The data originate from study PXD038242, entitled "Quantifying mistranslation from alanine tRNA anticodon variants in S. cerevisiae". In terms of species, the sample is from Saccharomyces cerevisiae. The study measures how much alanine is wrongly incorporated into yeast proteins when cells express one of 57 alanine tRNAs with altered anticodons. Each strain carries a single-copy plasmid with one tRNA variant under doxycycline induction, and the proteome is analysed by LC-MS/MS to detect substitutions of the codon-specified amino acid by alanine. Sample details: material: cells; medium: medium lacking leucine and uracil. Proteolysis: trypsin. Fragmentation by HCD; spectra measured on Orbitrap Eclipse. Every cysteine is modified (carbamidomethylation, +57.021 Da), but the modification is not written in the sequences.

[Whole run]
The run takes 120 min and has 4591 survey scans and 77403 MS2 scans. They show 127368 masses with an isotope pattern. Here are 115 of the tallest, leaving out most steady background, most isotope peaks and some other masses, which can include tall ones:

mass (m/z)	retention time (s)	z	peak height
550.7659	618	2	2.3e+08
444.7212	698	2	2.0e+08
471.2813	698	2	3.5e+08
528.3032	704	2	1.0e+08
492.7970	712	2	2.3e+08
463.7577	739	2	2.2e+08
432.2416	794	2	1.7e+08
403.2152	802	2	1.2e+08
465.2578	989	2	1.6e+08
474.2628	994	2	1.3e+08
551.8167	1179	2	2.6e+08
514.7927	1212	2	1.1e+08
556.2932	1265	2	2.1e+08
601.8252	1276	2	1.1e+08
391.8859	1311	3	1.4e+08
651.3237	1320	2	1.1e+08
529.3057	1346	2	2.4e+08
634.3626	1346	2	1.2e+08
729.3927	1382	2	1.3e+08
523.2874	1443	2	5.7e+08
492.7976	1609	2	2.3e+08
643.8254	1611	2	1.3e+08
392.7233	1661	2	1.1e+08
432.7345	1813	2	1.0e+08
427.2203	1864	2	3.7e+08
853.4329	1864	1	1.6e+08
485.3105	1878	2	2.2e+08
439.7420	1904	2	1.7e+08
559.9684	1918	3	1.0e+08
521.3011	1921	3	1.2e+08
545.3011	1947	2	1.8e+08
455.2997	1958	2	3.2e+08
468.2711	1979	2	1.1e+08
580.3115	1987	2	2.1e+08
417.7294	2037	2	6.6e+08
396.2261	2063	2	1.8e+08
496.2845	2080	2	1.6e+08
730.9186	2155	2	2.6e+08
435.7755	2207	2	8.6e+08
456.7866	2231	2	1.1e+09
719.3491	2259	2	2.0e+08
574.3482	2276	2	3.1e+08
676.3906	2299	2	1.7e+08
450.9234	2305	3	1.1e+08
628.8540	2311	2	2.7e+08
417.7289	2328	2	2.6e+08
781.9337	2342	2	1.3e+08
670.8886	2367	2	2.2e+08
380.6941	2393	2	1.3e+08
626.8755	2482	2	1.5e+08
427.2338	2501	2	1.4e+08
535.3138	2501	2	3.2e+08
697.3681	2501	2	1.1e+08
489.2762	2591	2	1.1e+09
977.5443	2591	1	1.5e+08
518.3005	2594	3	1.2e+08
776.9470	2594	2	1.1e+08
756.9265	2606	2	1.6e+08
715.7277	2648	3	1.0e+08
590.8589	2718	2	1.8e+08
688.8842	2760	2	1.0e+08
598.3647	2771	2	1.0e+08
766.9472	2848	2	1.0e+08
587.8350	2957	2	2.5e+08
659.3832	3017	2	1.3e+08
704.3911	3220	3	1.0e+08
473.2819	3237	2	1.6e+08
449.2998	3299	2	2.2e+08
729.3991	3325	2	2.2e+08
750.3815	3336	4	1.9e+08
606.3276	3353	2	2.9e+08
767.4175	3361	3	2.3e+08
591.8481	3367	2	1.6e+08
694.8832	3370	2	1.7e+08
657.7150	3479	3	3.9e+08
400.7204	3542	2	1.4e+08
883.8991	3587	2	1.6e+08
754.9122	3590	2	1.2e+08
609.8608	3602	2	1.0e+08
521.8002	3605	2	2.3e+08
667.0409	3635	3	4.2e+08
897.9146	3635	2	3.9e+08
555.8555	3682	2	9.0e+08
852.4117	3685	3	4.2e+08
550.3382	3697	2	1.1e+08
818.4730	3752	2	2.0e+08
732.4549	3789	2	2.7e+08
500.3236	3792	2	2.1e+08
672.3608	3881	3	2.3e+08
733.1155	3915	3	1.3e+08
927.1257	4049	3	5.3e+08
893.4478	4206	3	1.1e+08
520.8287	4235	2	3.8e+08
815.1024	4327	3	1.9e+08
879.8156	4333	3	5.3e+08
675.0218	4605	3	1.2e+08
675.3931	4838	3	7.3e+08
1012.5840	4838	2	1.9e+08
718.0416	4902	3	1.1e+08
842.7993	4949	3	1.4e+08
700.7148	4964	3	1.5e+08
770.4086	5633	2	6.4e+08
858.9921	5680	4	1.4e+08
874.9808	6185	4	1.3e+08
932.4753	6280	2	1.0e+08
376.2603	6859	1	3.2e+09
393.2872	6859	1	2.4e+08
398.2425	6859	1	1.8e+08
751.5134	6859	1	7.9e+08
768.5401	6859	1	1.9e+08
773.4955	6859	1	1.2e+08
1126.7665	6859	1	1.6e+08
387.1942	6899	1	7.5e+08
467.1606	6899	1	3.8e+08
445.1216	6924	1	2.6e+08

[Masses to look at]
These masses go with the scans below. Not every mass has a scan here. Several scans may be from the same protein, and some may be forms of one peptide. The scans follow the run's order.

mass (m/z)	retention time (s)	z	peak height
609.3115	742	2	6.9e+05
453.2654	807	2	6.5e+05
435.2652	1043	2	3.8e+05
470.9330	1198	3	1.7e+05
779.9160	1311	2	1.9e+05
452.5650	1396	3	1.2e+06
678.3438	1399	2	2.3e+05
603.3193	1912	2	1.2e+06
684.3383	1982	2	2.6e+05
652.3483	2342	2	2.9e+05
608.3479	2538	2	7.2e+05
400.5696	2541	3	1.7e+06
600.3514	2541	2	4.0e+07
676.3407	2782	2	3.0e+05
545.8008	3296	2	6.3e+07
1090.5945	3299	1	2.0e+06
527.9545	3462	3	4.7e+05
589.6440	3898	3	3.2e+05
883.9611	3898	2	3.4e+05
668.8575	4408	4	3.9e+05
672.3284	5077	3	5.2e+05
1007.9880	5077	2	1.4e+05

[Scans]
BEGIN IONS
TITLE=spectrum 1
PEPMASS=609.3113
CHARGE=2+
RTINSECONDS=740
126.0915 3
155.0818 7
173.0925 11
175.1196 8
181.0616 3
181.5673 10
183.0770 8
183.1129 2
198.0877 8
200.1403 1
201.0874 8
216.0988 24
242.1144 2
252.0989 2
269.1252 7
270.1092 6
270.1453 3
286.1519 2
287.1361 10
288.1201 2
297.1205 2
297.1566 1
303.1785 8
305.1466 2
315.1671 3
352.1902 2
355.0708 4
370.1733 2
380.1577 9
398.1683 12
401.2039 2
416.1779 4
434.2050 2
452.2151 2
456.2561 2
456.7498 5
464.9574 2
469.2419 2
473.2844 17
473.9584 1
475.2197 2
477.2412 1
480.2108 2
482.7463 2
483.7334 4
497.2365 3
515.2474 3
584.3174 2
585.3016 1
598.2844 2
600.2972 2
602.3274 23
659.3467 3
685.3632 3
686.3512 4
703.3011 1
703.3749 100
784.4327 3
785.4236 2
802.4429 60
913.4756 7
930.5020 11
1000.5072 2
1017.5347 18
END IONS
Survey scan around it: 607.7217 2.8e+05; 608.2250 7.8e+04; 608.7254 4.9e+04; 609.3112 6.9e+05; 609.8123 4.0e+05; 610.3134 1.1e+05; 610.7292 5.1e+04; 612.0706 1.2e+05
Leading candidate: EASQVTEK[Acetyl]QR
Certainty: 99%
Protein: Large ribosomal subunit protein uL29A (RPL35A, P0CX84)
Peaks accounted for:
mz,ion
126.0915,immonium K(ac)-NH3
173.0925,a2
175.1196,y1
183.0770,b2-H2O
198.0877,int(SQ-H2O)
201.0874,b2
216.0988,int(SQ)
269.1252,int(ASQ-H2O)
270.1092,b3-H2O
286.1519,y2-NH3
287.1361,int(ASQ)
288.1201,b3
297.1566,int(SQV-H2O)
303.1785,y2
315.1671,int(SQV)
352.1902,y5^2+
398.1683,b4-H2O
401.2039,int(TEK[Acetyl])
416.1779,b4
456.2561,y3-NH3
456.7498,y7-H2O^2+
473.2844,y3
497.2365,b5-H2O
515.2474,b5
584.3174,y4-H2O
585.3016,y4-NH3
598.2844,b6-H2O
602.3274,y4
685.3632,y5-H2O
686.3512,y5-NH3
703.3749,y5
784.4327,y6-H2O
785.4236,y6-NH3
802.4429,y6
913.4756,y7-NH3
930.5020,y7
1000.5072,y8-NH3
1017.5347,y8

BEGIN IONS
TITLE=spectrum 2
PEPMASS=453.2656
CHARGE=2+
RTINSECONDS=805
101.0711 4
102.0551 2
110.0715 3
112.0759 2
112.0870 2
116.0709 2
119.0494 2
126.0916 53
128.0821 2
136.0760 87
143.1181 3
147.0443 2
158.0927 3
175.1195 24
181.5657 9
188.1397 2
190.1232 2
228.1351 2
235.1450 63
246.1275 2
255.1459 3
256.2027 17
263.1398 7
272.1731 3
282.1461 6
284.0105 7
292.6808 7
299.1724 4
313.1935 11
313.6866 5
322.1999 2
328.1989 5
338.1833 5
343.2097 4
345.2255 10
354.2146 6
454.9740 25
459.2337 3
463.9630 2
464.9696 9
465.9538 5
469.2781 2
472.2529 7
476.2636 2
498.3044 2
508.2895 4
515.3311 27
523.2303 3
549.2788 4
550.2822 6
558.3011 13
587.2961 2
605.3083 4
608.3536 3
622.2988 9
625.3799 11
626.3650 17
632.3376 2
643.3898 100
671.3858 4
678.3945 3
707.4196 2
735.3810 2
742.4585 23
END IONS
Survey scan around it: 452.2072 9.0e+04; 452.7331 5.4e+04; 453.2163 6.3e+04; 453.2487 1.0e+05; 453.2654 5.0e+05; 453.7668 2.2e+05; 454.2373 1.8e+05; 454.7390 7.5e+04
Leading candidate: LNGLK[Acetyl]YR
Certainty: 95%
Protein: Uncharacterized protein YML020W (YML020W, Q03722)
Peaks accounted for:
mz,ion
112.0870,immonium R-NH3
126.0916,immonium K(ac)-NH3
136.0760,immonium Y
143.1181,immonium K(ac)
158.0927,y1-NH3
175.1195,y1
228.1351,b2
338.1833,y2
508.2895,y3
678.3945,y5

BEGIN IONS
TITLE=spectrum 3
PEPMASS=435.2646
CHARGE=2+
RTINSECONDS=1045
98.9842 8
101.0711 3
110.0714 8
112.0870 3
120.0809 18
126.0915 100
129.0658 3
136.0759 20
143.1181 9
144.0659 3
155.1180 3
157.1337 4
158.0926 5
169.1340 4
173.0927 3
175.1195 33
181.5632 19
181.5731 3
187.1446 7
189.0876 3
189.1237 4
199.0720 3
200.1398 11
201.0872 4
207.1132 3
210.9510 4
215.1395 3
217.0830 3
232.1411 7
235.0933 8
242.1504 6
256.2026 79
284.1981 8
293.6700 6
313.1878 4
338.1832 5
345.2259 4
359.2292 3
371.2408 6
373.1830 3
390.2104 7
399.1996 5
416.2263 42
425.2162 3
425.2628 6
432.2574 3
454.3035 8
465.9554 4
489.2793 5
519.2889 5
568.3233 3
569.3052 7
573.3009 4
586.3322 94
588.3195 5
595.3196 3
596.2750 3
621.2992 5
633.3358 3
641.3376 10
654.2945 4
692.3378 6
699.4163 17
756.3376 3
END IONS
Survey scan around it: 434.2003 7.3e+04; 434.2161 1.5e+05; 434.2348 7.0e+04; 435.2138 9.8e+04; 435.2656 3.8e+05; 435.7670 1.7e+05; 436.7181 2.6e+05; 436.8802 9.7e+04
Leading candidate: K[Acetyl]LK[Acetyl]PGSR
Certainty: 90%
Protein: Phosphatidylserine decarboxylase proenzyme 2 (PSD2, P53037)
Peaks accounted for:
mz,ion
112.0870,immonium R-NH3
126.0915,immonium K(ac)-NH3
143.1181,a1
158.0926,y1-NH3
175.1195,y1
256.2026,a2
284.1981,b2
293.6700,y5^2+
399.1996,y4-NH3
416.2263,y4
454.3035,b3
568.3233,y5-H2O
569.3052,y5-NH3
586.3322,y5
699.4163,y6

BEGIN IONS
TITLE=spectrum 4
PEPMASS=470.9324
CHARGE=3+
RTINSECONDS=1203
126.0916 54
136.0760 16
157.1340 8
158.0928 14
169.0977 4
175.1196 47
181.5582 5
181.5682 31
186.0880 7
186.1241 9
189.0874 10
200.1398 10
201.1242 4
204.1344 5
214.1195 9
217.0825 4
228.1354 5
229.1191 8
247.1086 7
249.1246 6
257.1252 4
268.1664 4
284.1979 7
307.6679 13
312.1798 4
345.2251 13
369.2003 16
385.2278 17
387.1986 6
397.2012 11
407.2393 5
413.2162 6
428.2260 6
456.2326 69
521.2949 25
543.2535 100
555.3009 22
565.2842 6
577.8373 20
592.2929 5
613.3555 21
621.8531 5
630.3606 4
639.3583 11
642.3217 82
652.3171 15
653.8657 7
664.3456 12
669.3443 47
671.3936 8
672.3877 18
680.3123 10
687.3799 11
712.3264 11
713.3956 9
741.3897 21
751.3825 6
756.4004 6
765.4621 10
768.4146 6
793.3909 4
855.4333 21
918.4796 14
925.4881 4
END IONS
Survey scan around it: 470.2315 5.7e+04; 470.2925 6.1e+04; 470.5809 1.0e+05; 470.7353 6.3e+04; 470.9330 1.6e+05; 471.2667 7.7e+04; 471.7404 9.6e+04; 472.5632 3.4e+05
Leading candidate: NAAIVEK[Acetyl]NTRPR
Certainty: 80%
Protein: Uncharacterized protein YML020W (YML020W, Q03722), if the peptide is right
Peaks accounted for:
mz,ion
126.0916,immonium K(ac)-NH3
158.0928,a2
175.1196,y1
186.0880,b2
257.1252,b3
407.2393,y6^2+
521.2949,y8^2+
577.8373,y9^2+
613.3555,y10^2+
925.4881,y7-NH3

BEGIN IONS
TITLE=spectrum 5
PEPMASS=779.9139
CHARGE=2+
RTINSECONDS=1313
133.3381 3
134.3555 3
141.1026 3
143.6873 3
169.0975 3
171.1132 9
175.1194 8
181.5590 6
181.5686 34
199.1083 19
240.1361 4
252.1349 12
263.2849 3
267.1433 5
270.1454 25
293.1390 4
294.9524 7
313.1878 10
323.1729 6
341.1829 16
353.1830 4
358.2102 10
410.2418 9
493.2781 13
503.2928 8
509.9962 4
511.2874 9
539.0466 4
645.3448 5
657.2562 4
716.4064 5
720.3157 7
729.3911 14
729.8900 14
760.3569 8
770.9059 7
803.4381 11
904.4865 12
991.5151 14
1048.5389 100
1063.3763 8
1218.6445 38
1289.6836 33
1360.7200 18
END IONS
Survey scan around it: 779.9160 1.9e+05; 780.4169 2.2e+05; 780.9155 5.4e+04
Leading candidate: TPAAK[Acetyl]GSTSNVQVTR
Certainty: 99%
Protein: GID complex subunit 5 (VID28, P40547)
Peaks accounted for:
mz,ion
141.1026,int(PA-CO)
169.0975,int(PA)
171.1132,a2
175.1194,y1
199.1083,b2
240.1361,int(PAA)
252.1349,b3-H2O
270.1454,b3
313.1878,a4
323.1729,b4-H2O
341.1829,b4
358.2102,y3-NH3
410.2418,int(PAAK[Acetyl])
493.2781,b5-H2O
503.2928,y4
511.2874,b5
645.3448,y12^2+
716.4064,y6
729.3911,y14^2+
729.8900,y14^2+ isotope
770.9059,precursor-H2O^2+
803.4381,y7
904.4865,y8
991.5151,y9
1048.5389,y10
1218.6445,y11
1289.6836,y12
1360.7200,y13

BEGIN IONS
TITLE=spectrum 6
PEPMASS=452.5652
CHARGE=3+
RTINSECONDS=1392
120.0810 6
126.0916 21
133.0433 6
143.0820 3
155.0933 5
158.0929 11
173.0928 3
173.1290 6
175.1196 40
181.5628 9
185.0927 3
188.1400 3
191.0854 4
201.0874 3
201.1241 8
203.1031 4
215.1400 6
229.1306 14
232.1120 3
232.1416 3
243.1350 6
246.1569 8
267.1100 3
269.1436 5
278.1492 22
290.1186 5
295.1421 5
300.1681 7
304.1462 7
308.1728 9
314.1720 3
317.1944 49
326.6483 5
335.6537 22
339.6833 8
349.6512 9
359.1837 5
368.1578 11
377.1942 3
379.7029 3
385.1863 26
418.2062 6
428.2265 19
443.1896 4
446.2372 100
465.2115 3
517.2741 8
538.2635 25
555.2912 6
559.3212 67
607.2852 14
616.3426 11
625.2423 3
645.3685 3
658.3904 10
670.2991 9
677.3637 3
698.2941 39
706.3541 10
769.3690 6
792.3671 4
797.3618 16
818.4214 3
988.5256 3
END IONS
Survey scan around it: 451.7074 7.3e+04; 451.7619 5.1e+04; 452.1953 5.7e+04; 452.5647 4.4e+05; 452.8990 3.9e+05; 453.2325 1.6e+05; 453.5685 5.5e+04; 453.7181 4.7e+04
Leading candidate: TEHK[Acetyl]CVLEAAR
Certainty: 99%
Protein: Cysteine desulfurase, mitochondrial (NFS1, P25374)
Peaks accounted for:
mz,ion
126.0916,immonium K(ac)-NH3
133.0433,immonium C(cam)
143.0820,int(AA)
158.0929,y1-NH3
173.0928,int(EA-CO)
175.1196,y1
201.0874,int(EA)
203.1031,a2
215.1400,int(LE-CO)
229.1306,y2-NH3
243.1350,int(LE)
246.1569,y2
267.1100,int(EH)
300.1681,y3-NH3
308.1728,int(HK[Acetyl])
314.1720,int(LEA)
317.1944,y3
349.6512,b5^2+
368.1578,b3
428.2265,y4-H2O
446.2372,y4
538.2635,b4
559.3212,y5
658.3904,y6
670.2991,a5
698.2941,b5
769.3690,a6
797.3618,b6
818.4214,y7
988.5256,y8

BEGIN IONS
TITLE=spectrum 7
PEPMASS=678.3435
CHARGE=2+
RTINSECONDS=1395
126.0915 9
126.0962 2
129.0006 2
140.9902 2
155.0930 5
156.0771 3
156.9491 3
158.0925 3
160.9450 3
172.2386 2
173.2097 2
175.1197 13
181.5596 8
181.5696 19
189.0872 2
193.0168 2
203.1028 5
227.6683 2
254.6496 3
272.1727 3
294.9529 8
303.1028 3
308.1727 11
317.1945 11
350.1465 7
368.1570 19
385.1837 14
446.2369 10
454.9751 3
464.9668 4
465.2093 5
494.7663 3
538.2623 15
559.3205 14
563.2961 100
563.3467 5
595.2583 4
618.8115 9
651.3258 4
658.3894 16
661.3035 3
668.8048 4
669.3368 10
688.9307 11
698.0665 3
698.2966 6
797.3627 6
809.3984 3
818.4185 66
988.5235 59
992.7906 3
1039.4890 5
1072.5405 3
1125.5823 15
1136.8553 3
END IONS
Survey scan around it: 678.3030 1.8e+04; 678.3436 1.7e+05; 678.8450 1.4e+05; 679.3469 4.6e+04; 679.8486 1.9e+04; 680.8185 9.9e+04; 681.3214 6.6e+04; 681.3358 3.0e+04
The same neutral mass as scan 6, in a different charge state and at about the same time. The peaks in common include that scan's b6, y1, y3, y4, y5, y6, y7 and y8.
Leading candidate: TEHK[Acetyl]CVLEAAR
Certainty: 99%
Protein: Cysteine desulfurase, mitochondrial (NFS1, P25374)
Peaks accounted for:
mz,ion
126.0915,immonium K(ac)-NH3
158.0925,y1-NH3
175.1197,y1
203.1028,a2
308.1727,int(HK[Acetyl])
317.1945,y3
350.1465,b3-H2O
368.1570,b3
446.2369,y4
494.7663,y8^2+
538.2623,b4
559.3205,y5
563.2961,y9^2+
618.8115,y10-H2O^2+
658.3894,y6
669.3368,precursor-H2O^2+
698.2966,b5
797.3627,b6
818.4185,y7
988.5235,y8
1039.4890,b8
1125.5823,y9

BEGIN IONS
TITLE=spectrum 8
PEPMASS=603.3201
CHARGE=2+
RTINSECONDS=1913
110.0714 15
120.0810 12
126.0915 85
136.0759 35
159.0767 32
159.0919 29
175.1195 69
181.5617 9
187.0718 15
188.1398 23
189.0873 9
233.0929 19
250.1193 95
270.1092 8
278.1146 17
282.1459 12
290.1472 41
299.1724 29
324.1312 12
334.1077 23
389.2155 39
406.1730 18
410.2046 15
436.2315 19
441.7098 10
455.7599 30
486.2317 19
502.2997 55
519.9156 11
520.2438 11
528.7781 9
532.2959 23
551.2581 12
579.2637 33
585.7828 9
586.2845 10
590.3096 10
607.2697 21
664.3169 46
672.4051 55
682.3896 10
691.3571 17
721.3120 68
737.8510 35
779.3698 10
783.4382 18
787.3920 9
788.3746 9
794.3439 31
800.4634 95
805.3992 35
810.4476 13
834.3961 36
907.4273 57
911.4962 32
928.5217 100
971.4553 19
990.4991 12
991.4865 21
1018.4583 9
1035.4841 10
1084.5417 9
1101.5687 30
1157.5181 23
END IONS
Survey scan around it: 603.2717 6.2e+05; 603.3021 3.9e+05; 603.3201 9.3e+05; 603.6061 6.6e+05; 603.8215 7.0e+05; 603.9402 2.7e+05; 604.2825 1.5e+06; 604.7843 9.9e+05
Leading candidate: NYQQK[Acetyl]LVDR
Certainty: 99%
Protein: Protein CBP3, mitochondrial (CBP3, P21560)
Peaks accounted for:
mz,ion
126.0915,immonium K(ac)-NH3
136.0759,immonium Y
175.1195,y1
250.1193,a2
278.1146,b2
290.1472,y2
299.1724,int(QK[Acetyl])
389.2155,y3
406.1730,b3
455.7599,y7-H2O^2+
502.2997,y4
672.4051,y5
783.4382,y6-NH3
800.4634,y6
911.4962,y7-NH3
928.5217,y7

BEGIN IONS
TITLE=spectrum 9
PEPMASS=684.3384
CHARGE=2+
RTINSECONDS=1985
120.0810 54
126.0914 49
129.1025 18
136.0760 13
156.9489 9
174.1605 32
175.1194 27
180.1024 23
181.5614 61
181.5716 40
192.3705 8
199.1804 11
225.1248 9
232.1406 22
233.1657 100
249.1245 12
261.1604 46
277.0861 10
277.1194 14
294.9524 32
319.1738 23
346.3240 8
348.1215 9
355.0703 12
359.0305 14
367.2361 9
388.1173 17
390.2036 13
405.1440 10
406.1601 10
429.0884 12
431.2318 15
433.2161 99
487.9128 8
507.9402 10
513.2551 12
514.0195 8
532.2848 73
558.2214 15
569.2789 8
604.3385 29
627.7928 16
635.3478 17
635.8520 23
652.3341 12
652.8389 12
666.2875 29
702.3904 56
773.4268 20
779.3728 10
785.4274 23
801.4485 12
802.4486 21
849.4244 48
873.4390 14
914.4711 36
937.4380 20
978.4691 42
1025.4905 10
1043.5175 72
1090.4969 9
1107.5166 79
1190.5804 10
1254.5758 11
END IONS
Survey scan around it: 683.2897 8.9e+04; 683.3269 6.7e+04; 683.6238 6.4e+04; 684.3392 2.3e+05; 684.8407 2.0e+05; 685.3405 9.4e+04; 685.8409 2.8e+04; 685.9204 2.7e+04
Leading candidate: LFEEM[Oxidation]K[Acetyl]VNSGR
Certainty: 99%
Protein: Protein CBP3, mitochondrial (CBP3, P21560)
Peaks accounted for:
mz,ion
120.0810,immonium F
126.0914,immonium K(ac)-NH3
175.1194,y1
232.1406,y2
233.1657,a2
249.1245,int(FE-CO)
261.1604,b2
277.0861,int(EM[Oxidation])
277.1194,int(FE)
319.1738,y3
390.2036,b3
406.1601,int(FEE)
433.2161,y4
532.2848,y5
627.7928,y10^2+
652.3341,precursor-CH4SO^2+
652.8389,precursor-CH4SO^2+ isotope
666.2875,b5
702.3904,y6
785.4274,y7-CH4SO
849.4244,y7
914.4711,y8-CH4SO
978.4691,y8
1043.5175,y9-CH4SO
1107.5166,y9
1190.5804,y10-CH4SO
1254.5758,y10

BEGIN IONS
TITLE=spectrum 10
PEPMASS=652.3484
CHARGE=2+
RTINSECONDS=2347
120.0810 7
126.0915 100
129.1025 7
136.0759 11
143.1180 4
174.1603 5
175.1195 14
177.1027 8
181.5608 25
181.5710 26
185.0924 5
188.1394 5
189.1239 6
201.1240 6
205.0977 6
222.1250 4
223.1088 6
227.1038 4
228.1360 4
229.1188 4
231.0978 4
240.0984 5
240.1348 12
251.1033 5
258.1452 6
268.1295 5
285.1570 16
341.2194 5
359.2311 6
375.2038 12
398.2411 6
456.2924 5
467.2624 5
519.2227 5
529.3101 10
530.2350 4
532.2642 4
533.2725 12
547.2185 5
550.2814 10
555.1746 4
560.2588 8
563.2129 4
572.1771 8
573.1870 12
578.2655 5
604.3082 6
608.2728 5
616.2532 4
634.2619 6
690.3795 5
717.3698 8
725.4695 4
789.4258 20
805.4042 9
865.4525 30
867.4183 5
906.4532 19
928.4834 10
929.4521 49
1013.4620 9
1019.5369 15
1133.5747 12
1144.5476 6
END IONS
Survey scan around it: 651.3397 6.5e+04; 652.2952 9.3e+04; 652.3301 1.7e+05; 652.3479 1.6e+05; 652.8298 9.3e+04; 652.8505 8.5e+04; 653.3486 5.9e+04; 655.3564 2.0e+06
Leading candidate: K[Acetyl]NITDESLSVR
Certainty: 99%
Protein: GID complex subunit 5 (VID28, P40547)
Peaks accounted for:
mz,ion
126.0915,immonium K(ac)-NH3
143.1180,a1
175.1195,y1
268.1295,b2-NH3
285.1570,b2
398.2411,b3
456.2924,y4-H2O
690.3795,y6
805.4042,y7
906.4532,y8
1019.5369,y9
1133.5747,y10

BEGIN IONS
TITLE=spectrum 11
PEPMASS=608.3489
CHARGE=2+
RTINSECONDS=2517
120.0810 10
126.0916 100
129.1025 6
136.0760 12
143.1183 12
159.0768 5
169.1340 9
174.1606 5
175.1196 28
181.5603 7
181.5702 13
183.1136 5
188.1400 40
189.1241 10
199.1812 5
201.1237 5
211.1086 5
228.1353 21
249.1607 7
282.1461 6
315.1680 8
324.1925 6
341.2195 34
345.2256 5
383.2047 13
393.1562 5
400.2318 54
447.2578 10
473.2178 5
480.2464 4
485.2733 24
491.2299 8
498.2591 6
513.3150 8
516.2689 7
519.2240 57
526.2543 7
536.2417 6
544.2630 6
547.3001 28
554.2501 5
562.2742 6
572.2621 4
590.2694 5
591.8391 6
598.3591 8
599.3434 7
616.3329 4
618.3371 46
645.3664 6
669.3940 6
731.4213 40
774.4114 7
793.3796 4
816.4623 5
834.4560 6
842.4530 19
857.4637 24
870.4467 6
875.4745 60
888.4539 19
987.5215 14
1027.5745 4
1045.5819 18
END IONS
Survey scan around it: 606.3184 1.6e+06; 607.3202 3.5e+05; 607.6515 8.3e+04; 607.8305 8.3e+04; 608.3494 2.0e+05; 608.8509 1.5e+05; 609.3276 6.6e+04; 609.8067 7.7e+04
Leading candidate: KK[Succinyl]QIAFPQR
Certainty: 70%
Not ruled out: K[Succinyl]KQIAFPQR 20%
Positional isomers that this scan does not fully resolve.
Protein: Large ribosomal subunit protein uL29A (RPL35A, P0CX84)
Peaks accounted for (first sequence):
mz,ion
120.0810,immonium F
175.1196,y1
383.2047,y3-NH3
400.2318,y3
485.2733,b3
547.3001,y4
598.3591,b4
599.3434,precursor-H2O^2+
618.3371,y5
669.3940,b5
731.4213,y6
816.4623,b6
842.4530,y7-NH3

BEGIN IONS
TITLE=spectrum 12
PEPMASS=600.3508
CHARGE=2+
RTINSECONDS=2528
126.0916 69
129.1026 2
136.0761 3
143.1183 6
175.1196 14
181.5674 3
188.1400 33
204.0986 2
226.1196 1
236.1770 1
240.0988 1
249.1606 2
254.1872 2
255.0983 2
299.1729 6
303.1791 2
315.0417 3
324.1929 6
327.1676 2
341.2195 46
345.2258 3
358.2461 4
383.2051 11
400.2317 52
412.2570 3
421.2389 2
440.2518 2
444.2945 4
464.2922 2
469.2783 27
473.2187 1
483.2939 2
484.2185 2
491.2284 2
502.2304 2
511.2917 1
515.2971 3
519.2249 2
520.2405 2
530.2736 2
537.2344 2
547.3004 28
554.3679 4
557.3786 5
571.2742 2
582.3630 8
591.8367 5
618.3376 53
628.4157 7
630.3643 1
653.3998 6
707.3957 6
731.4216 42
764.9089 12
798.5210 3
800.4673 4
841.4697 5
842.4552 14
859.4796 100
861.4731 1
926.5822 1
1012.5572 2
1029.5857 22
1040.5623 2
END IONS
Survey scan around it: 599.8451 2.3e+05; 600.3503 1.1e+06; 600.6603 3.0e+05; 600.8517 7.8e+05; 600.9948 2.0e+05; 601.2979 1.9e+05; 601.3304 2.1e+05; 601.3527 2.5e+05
Leading candidate: K[Acetyl]K[Acetyl]QIAFPQR
Certainty: 90%
Protein: Large ribosomal subunit protein uL29A (RPL35A, P0CX84)
Peaks accounted for:
mz,ion
126.0916,immonium K(ac)-NH3
143.1183,a1
175.1196,y1
226.1196,int(PQ)
299.1729,int(K[Acetyl]Q)
303.1791,y2
324.1929,b2-NH3
341.2195,b2
383.2051,y3-NH3
400.2317,y3
412.2570,int(K[Acetyl]QI)
469.2783,b3
483.2939,int(K[Acetyl]QIA)
515.2971,y8^2+
530.2736,y4-NH3
547.3004,y4
554.3679,a4
582.3630,b4
591.8367,precursor-NH3^2+
618.3376,y5
653.3998,b5
731.4216,y6
800.4673,b6
842.4552,y7-NH3
859.4796,y7
1012.5572,y8-NH3
1029.5857,y8

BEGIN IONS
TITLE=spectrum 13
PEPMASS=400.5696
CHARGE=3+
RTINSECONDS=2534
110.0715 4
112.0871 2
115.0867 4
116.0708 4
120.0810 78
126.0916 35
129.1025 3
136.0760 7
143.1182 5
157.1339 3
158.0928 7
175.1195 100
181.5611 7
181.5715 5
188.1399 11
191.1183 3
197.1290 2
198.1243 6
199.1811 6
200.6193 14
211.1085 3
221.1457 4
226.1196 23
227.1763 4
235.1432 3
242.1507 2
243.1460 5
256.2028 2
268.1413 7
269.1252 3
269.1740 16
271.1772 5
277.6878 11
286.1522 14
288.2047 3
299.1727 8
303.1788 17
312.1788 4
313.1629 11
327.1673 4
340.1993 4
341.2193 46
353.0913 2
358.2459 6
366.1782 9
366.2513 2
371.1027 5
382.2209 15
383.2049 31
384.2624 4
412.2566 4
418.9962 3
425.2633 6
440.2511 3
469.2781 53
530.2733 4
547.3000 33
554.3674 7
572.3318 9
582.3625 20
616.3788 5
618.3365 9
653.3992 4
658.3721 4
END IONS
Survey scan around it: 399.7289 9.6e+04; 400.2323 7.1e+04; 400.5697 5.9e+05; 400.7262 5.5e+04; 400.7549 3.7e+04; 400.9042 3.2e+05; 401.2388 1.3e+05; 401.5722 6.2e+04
Same neutral mass as scan 12, at another charge and at about the same time. Recurring here: scan 12's b2, b3, b4, b5, y1, y2, y4 and y5.
Leading candidate: K[Acetyl]K[Acetyl]QIAFPQR
Certainty: 90%
Protein: Large ribosomal subunit protein uL29A (RPL35A, P0CX84)
Peaks accounted for:
mz,ion
112.0871,immonium R-NH3
120.0810,immonium F
126.0916,immonium K(ac)-NH3
143.1182,a1
158.0928,y1-NH3
175.1195,y1
198.1243,int(PQ-CO)
200.6193,y3^2+
226.1196,int(PQ)
235.1432,b3^2+
242.1507,int(QI)
271.1772,int(K[Acetyl]Q-CO)
286.1522,y2-NH3
299.1727,int(K[Acetyl]Q)
303.1788,y2
341.2193,b2
382.2209,y3-H2O
383.2049,y3-NH3
412.2566,int(K[Acetyl]QI)
469.2781,b3
530.2733,y4-NH3
547.3000,y4
554.3674,a4
582.3625,b4
618.3365,y5
653.3992,b5

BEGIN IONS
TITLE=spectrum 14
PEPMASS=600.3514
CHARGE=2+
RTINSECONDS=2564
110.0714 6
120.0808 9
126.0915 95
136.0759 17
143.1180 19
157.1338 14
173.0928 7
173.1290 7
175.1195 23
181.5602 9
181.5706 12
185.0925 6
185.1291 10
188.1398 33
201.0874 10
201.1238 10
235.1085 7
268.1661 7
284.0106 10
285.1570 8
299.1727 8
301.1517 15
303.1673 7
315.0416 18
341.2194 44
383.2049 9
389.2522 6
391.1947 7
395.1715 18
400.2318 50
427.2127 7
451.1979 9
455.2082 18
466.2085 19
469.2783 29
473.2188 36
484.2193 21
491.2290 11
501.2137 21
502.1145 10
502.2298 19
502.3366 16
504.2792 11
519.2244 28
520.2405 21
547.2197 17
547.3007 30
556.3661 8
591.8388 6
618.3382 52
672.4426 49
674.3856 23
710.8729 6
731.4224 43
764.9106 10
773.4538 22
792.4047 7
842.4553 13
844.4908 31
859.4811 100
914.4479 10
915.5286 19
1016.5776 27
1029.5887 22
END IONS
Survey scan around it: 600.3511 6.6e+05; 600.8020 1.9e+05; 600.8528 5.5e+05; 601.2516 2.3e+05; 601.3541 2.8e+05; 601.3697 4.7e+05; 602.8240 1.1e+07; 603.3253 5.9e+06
Same precursor as scan 12. The peaks in common include that scan's b3, y1, y3, y4, y5, y6, y7 and y8.
Leading candidate: K[Acetyl]K[Acetyl]QIAFPQR
Certainty: 90%
Protein: Large ribosomal subunit protein uL29A (RPL35A, P0CX84)
Peaks accounted for:
mz,ion
120.0808,immonium F
126.0915,immonium K(ac)-NH3
143.1180,a1
175.1195,y1
341.2194,b2
383.2049,y3-NH3
400.2318,y3
469.2783,b3
547.3007,y4
591.8388,precursor-NH3^2+
618.3382,y5
731.4224,y6
842.4553,y7-NH3
859.4811,y7
1029.5887,y8

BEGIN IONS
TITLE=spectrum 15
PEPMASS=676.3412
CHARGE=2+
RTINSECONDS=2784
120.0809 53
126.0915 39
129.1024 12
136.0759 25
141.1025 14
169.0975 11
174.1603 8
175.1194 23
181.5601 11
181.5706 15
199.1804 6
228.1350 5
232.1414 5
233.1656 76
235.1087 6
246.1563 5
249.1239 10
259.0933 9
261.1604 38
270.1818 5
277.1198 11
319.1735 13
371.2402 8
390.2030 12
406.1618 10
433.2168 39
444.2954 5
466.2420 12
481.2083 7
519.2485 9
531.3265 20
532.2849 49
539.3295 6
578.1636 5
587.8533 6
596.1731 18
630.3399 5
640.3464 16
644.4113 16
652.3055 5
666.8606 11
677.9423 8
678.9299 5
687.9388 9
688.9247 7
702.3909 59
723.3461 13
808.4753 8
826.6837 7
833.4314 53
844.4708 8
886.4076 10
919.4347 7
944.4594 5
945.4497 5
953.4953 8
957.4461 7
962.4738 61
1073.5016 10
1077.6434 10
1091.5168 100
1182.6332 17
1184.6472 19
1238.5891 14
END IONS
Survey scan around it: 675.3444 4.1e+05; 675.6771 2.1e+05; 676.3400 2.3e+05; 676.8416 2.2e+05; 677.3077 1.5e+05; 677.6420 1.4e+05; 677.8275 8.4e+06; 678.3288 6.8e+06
Against scan 9, the neutral mass is about 15.99 Da lighter. Recurring here: scan 9's b2, b3, y1, y2, y3, y4, y5 and y6. Moved by the same mass: scan 9's y7 to 833.4314, y8 to 962.4738, y9 to 1091.5168, y10 to 1238.5891.
Leading candidate: LFEEMK[Acetyl]VNSGR
Certainty: 99%
Protein: Protein CBP3, mitochondrial (CBP3, P21560)
Peaks accounted for:
mz,ion
120.0809,immonium F
126.0915,immonium K(ac)-NH3
175.1194,y1
232.1414,y2
233.1656,a2
249.1239,int(FE-CO)
259.0933,int(EE)
261.1604,b2
270.1818,int(K[Acetyl]V)
277.1198,int(FE)
319.1735,y3
390.2030,b3
406.1618,int(FEE)
433.2168,y4
519.2485,b4
532.2849,y5
702.3909,y6
833.4314,y7
944.4594,y8-H2O
945.4497,y8-NH3
962.4738,y8
1073.5016,y9-H2O
1091.5168,y9
1238.5891,y10

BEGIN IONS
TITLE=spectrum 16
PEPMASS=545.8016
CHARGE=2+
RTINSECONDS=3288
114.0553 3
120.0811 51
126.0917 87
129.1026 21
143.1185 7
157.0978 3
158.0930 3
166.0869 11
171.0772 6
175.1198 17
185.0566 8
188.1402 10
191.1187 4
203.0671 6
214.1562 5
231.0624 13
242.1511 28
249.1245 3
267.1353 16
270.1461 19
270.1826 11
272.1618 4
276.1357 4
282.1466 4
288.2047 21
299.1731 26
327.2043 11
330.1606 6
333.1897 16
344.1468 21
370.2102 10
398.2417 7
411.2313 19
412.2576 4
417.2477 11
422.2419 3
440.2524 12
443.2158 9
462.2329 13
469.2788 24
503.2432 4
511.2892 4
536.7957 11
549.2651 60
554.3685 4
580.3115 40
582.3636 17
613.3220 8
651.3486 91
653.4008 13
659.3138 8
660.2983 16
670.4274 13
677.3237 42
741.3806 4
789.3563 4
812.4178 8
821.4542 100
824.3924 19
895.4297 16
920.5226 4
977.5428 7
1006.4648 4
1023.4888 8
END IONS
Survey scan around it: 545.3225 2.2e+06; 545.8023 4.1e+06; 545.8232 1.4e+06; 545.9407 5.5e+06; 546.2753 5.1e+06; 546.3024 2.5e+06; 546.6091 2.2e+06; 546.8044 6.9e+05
Leading candidate: [Acetyl]-AGVK[Acetyl]AYELR
Certainty: 99%
Protein: Large ribosomal subunit protein uL29A (RPL35A, P0CX84)
Peaks accounted for:
mz,ion
114.0553,b1
126.0917,immonium K(ac)-NH3
143.1185,immonium K(ac)
158.0930,y1-NH3
171.0772,b2
175.1198,y1
242.1511,a3
270.1461,b3
282.1466,y4-NH3^2+
288.2047,y2
327.2043,int(GVK[Acetyl])
398.2417,int(GVK[Acetyl]A)
411.2313,y6^2+
412.2576,a4
417.2477,y3
422.2419,b4-H2O
440.2524,b4
511.2892,b5
536.7957,precursor-H2O^2+
580.3115,y4
651.3486,y5
821.4542,y6
920.5226,y7
977.5428,y8

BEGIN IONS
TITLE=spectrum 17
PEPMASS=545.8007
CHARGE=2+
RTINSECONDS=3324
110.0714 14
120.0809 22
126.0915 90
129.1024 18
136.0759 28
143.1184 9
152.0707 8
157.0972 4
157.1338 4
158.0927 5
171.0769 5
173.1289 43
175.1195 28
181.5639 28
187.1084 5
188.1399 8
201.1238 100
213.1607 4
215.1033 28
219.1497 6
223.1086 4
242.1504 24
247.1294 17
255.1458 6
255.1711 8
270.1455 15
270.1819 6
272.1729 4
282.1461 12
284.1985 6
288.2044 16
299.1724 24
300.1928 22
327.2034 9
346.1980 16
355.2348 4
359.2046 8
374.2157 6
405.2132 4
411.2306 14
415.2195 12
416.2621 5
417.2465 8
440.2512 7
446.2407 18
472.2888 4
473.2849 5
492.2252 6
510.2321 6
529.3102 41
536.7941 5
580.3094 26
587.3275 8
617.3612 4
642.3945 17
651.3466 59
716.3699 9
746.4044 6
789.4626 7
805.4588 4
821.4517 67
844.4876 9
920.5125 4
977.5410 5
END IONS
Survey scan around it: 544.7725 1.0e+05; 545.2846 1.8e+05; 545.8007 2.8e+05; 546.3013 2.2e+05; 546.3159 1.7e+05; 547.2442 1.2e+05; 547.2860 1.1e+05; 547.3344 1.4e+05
The same precursor as scan 16. Shared peaks include scan 16's y1, y2, y3, y4, y5, y6, y6^2+ and y8.
Leading candidate: [Acetyl]-AGVK[Acetyl]AYELR
Certainty: 99%
Protein: Large ribosomal subunit protein uL29A (RPL35A, P0CX84)
Peaks accounted for:
mz,ion
126.0915,immonium K(ac)-NH3
136.0759,immonium Y
143.1184,immonium K(ac)
158.0927,y1-NH3
171.0769,b2
175.1195,y1
242.1504,a3
270.1455,b3
282.1461,y4-NH3^2+
288.2044,y2
327.2034,int(GVK[Acetyl])
405.2132,int(K[Acetyl]AY)
411.2306,y6^2+
417.2465,y3
440.2512,b4
536.7941,precursor-H2O^2+
580.3094,y4
651.3466,y5
821.4517,y6
977.5410,y8

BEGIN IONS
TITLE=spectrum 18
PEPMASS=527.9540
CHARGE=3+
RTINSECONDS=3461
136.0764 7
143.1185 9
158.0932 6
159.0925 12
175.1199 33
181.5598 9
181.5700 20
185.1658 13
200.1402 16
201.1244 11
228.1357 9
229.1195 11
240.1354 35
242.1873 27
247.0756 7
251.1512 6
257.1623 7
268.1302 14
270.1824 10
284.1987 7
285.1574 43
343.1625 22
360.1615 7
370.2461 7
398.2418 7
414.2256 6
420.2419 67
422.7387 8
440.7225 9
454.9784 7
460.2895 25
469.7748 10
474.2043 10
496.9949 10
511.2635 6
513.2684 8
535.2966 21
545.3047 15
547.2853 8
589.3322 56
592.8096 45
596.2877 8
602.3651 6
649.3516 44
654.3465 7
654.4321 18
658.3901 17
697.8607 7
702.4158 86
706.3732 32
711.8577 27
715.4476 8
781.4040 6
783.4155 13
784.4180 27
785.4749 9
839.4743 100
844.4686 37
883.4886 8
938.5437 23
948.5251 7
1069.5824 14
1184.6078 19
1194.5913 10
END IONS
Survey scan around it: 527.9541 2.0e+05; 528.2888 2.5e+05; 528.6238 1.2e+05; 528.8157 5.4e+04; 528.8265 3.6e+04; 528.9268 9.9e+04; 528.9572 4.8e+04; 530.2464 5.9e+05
Leading candidate: K[Acetyl]NIDMVHLESVVR
Certainty: 99%
Protein: Protein CBP3, mitochondrial (CBP3, P21560)
Peaks accounted for:
mz,ion
143.1185,a1
158.0932,y1-NH3
175.1199,y1
200.1402,int(NI-CO)
201.1244,int(ID-CO)
228.1357,int(NI)
229.1195,int(ID)
247.0756,int(DM)
251.1512,int(HL)
257.1623,a2
268.1302,b2-NH3
285.1574,b2
343.1625,int(NID)
360.1615,int(IDM)
370.2461,a3
398.2418,b3
420.2419,y7^2+
440.7225,b7^2+
460.2895,y4
469.7748,y8^2+
474.2043,int(NIDM)
513.2684,b4
535.2966,y9^2+
589.3322,y5
592.8096,y10^2+
649.3516,y11^2+
697.8607,y12-NH3^2+
702.4158,y6
706.3732,y12^2+
839.4743,y7
938.5437,y8
1069.5824,y9
1184.6078,y10

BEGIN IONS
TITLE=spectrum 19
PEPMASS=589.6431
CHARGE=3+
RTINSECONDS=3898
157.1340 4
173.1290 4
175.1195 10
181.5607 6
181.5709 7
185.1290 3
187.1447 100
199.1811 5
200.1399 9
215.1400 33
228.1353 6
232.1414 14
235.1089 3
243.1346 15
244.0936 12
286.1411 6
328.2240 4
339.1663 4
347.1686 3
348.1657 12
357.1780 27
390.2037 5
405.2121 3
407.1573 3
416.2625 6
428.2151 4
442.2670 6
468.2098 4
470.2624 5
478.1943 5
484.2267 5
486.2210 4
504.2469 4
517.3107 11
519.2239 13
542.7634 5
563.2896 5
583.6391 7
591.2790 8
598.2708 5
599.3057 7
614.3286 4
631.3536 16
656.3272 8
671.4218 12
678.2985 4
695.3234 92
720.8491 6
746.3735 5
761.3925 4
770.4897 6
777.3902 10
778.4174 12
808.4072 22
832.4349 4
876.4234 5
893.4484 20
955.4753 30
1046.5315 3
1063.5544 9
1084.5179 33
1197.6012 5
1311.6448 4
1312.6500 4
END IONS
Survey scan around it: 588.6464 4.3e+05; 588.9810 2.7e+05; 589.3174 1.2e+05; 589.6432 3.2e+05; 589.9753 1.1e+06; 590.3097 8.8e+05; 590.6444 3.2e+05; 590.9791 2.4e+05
Leading candidate: IADQYLK[Acetyl]DFNTQLR
Certainty: 99%
Protein: Protein CBP3, mitochondrial (CBP3, P21560)
Peaks accounted for:
mz,ion
157.1340,a2
175.1195,y1
185.1290,b2
416.2625,y3
428.2151,b4
517.3107,y4
583.6391,precursor-H2O^3+
591.2790,b5
614.3286,y5-NH3
631.3536,y5
761.3925,y6-NH3
778.4174,y6
876.4234,y7-NH3
893.4484,y7
1046.5315,y8-NH3
1063.5544,y8

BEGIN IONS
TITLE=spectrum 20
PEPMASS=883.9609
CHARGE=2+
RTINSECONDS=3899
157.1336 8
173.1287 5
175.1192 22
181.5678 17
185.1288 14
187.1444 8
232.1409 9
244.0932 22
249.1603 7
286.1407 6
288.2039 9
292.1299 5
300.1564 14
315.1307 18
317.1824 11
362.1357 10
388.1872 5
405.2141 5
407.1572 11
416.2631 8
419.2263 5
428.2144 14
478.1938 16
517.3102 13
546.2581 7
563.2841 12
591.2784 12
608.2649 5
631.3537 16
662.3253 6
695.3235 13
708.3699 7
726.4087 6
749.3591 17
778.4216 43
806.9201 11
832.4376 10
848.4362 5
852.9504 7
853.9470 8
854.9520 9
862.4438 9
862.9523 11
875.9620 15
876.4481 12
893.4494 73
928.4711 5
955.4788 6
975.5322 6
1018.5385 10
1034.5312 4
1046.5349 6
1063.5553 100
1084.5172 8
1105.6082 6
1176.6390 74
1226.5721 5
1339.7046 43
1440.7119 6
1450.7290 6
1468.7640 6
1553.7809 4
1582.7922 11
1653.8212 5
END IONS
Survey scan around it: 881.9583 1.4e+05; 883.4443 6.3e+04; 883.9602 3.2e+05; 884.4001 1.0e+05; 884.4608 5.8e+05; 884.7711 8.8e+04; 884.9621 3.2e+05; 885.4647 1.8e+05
The same neutral mass as scan 19, at another charge and at about the same time. Recurring here: scan 19's b5, y1, y3, y4, y5, y6, y7 and y8.
Leading candidate: IADQYLK[Acetyl]DFNTQLR
Certainty: 99%
Protein: Protein CBP3, mitochondrial (CBP3, P21560)
Peaks accounted for:
mz,ion
157.1336,a2
175.1192,y1
185.1288,b2
244.0932,int(DQ)
286.1407,int(K[Acetyl]D)
288.2039,y2
292.1299,int(QY)
300.1564,b3
315.1307,int(ADQ)
405.2141,int(QYL)
407.1572,int(DQY)
416.2631,y3
428.2144,b4
478.1938,int(ADQY)
517.3102,y4
563.2841,a5
591.2784,b5
631.3537,y5
778.4216,y6
893.4494,y7
1046.5349,y8-NH3
1063.5553,y8
1176.6390,y9
1339.7046,y10
1450.7290,y11-NH3
1582.7922,y12
1653.8212,y13

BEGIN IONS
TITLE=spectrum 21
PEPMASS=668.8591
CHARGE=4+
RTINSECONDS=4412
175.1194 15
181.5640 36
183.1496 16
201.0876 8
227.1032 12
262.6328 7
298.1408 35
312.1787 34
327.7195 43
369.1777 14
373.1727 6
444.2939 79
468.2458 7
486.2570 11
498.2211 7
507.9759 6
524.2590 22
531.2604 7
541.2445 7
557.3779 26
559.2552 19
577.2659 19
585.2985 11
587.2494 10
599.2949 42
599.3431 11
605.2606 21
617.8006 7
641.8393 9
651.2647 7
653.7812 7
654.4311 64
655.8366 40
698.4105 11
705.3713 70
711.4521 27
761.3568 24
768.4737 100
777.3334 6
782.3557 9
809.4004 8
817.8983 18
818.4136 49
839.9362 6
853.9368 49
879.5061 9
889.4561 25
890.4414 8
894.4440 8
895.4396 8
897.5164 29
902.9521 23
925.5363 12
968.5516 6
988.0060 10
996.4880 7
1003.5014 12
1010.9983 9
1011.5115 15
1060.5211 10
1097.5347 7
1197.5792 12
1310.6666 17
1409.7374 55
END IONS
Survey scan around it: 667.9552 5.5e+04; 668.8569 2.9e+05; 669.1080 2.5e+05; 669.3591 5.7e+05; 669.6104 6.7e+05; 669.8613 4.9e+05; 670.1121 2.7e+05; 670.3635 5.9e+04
Leading candidate: LSDK[Acetyl]LVK[Acetyl]GLLSAEHTTLNGSPDHR
Certainty: 85%
Protein: Cysteine desulfurase, mitochondrial (NFS1, P25374)
Peaks accounted for:
mz,ion
175.1194,y1
262.6328,y4^2+
298.1408,b3-H2O
312.1787,y2
373.1727,int(SDK[Acetyl])
468.2458,b4-H2O
486.2570,b4
524.2590,y4
599.3431,b5
617.8006,y11^2+
698.4105,b6
761.3568,y14^2+
782.3557,y7
817.8983,y15^2+
894.4440,y17-NH3^2+
895.4396,y8
902.9521,y17^2+
925.5363,b8
988.0060,y18^2+
996.4880,y9
1097.5347,y10

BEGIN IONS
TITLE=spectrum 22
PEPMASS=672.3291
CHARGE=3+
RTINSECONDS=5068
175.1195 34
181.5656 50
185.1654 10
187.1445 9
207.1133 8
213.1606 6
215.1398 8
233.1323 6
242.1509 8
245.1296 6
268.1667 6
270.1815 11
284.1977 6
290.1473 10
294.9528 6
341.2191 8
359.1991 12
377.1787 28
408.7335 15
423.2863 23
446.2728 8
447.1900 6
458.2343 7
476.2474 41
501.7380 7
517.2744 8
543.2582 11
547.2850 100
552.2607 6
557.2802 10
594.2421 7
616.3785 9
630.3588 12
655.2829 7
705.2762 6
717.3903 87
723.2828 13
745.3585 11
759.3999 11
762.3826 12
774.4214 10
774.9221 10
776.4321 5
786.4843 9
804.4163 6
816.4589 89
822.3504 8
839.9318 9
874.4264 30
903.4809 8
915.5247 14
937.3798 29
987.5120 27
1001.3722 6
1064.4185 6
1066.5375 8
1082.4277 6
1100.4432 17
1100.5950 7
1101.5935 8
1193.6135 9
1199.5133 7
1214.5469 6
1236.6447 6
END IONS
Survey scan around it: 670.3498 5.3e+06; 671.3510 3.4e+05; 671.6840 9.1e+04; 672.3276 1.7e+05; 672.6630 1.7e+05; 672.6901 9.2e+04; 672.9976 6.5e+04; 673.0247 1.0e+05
Leading candidate: FSTEEEVDYVVK[Acetyl]AVSDR
Certainty: 99%
Protein: Cysteine desulfurase, mitochondrial (NFS1, P25374)
Peaks accounted for:
mz,ion
175.1195,y1
207.1133,a2
242.1509,int(K[Acetyl]A)
270.1815,int(VK[Acetyl])
290.1473,y2
341.2191,int(VK[Acetyl]A)
359.1991,y6^2+
377.1787,y3
408.7335,y7^2+
447.1900,b4-H2O
458.2343,y4-H2O
476.2474,y4
547.2850,y5
594.2421,b5
705.2762,b6-H2O
717.3903,y6
723.2828,b6
816.4589,y7
822.3504,b7
915.5247,y8
937.3798,b8
1082.4277,b9-H2O
1100.4432,b9
1193.6135,y10
1199.5133,b10

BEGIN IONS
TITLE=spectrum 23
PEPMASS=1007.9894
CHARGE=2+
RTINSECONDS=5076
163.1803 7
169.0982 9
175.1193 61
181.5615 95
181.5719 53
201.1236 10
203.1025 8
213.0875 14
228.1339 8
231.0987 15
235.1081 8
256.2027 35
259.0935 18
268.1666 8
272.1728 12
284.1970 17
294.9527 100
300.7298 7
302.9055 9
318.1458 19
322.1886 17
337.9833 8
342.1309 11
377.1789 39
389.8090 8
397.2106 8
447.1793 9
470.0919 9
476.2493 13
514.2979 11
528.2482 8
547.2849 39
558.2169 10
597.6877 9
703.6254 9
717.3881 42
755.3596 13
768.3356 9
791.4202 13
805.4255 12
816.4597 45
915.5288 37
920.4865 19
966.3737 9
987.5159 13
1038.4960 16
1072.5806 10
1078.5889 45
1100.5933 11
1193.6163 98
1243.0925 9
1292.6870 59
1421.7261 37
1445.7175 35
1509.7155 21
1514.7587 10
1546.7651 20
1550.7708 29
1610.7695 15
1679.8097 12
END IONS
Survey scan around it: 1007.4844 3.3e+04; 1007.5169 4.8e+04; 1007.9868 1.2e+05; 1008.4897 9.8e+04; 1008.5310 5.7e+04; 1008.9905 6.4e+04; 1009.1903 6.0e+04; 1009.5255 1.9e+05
The same neutral mass as scan 22, at another charge and at about the same time. Recurring here: scan 22's y1, y3, y4, y5, y6, y7, y8 and y10.
Leading candidate: FSTEEEVDYVVK[Acetyl]AVSDR
Certainty: 99%
Protein: Cysteine desulfurase, mitochondrial (NFS1, P25374)
Peaks accounted for:
mz,ion
175.1193,y1
203.1025,int(TE-CO)
213.0875,int(TE-H2O)
231.0987,int(TE)
235.1081,b2
259.0935,int(EE)
318.1458,b3-H2O
377.1789,y3
476.2493,y4
547.2849,y5
717.3881,y6
816.4597,y7
915.5288,y8
1078.5889,y9
1193.6163,y10
1292.6870,y11
1421.7261,y12
1550.7708,y13
1679.8097,y14

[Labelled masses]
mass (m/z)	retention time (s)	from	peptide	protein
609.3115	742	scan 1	EASQVTEK[Acetyl]QR	RPL35A
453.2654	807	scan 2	LNGLK[Acetyl]YR	YML020W
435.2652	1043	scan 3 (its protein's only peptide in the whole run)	K[Acetyl]LK[Acetyl]PGSR	PSD2 (rests on one peptide)
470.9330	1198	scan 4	NAAIVEK[Acetyl]NTRPR (uncertain)	YML020W, if the peptide is right
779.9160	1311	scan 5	TPAAK[Acetyl]GSTSNVQVTR	VID28
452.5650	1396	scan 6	TEHK[Acetyl]CVLEAAR	NFS1
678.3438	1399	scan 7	TEHK[Acetyl]CVLEAAR	NFS1
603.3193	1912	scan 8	NYQQK[Acetyl]LVDR	CBP3
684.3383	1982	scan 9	LFEEM[Oxidation]K[Acetyl]VNSGR	CBP3
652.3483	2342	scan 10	K[Acetyl]NITDESLSVR	VID28
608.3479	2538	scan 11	KK[Succinyl]QIAFPQR (site uncertain)	RPL35A
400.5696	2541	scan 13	K[Acetyl]K[Acetyl]QIAFPQR	RPL35A
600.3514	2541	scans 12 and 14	K[Acetyl]K[Acetyl]QIAFPQR	RPL35A
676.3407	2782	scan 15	LFEEMK[Acetyl]VNSGR	CBP3
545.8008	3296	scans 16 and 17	[Acetyl]-AGVK[Acetyl]AYELR	RPL35A
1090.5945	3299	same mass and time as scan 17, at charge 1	[Acetyl]-AGVK[Acetyl]AYELR	RPL35A
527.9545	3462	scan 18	K[Acetyl]NIDMVHLESVVR	CBP3
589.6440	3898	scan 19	IADQYLK[Acetyl]DFNTQLR	CBP3
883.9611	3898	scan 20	IADQYLK[Acetyl]DFNTQLR	CBP3
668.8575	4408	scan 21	LSDK[Acetyl]LVK[Acetyl]GLLSAEHTTLNGSPDHR	NFS1
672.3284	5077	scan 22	FSTEEEVDYVVK[Acetyl]AVSDR	NFS1
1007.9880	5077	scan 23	FSTEEEVDYVVK[Acetyl]AVSDR	NFS1

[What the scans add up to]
- Scans 1, 11, 12, 13, 14, 16 and 17: 3 peptides of Large ribosomal subunit protein uL29A (RPL35A, P0CX84). These scans cover residues 2-10 and 96-114 of its 120 residues.
- Scans 5 and 10: 2 peptides of GID complex subunit 5 (VID28, P40547). These scans cover residues 860-874 and 894-904 of its 921 residues.
- Scans 6, 7, 21, 22 and 23: 3 peptides of Cysteine desulfurase, mitochondrial (NFS1, P25374). These scans cover residues 195-205, 366-389 and 453-469 of its 497 residues.
- Scans 8, 9, 15, 18, 19 and 20: 4 peptides of Protein CBP3, mitochondrial (CBP3, P21560). These scans cover residues 181-189, 198-222 and 252-264 of its 335 residues.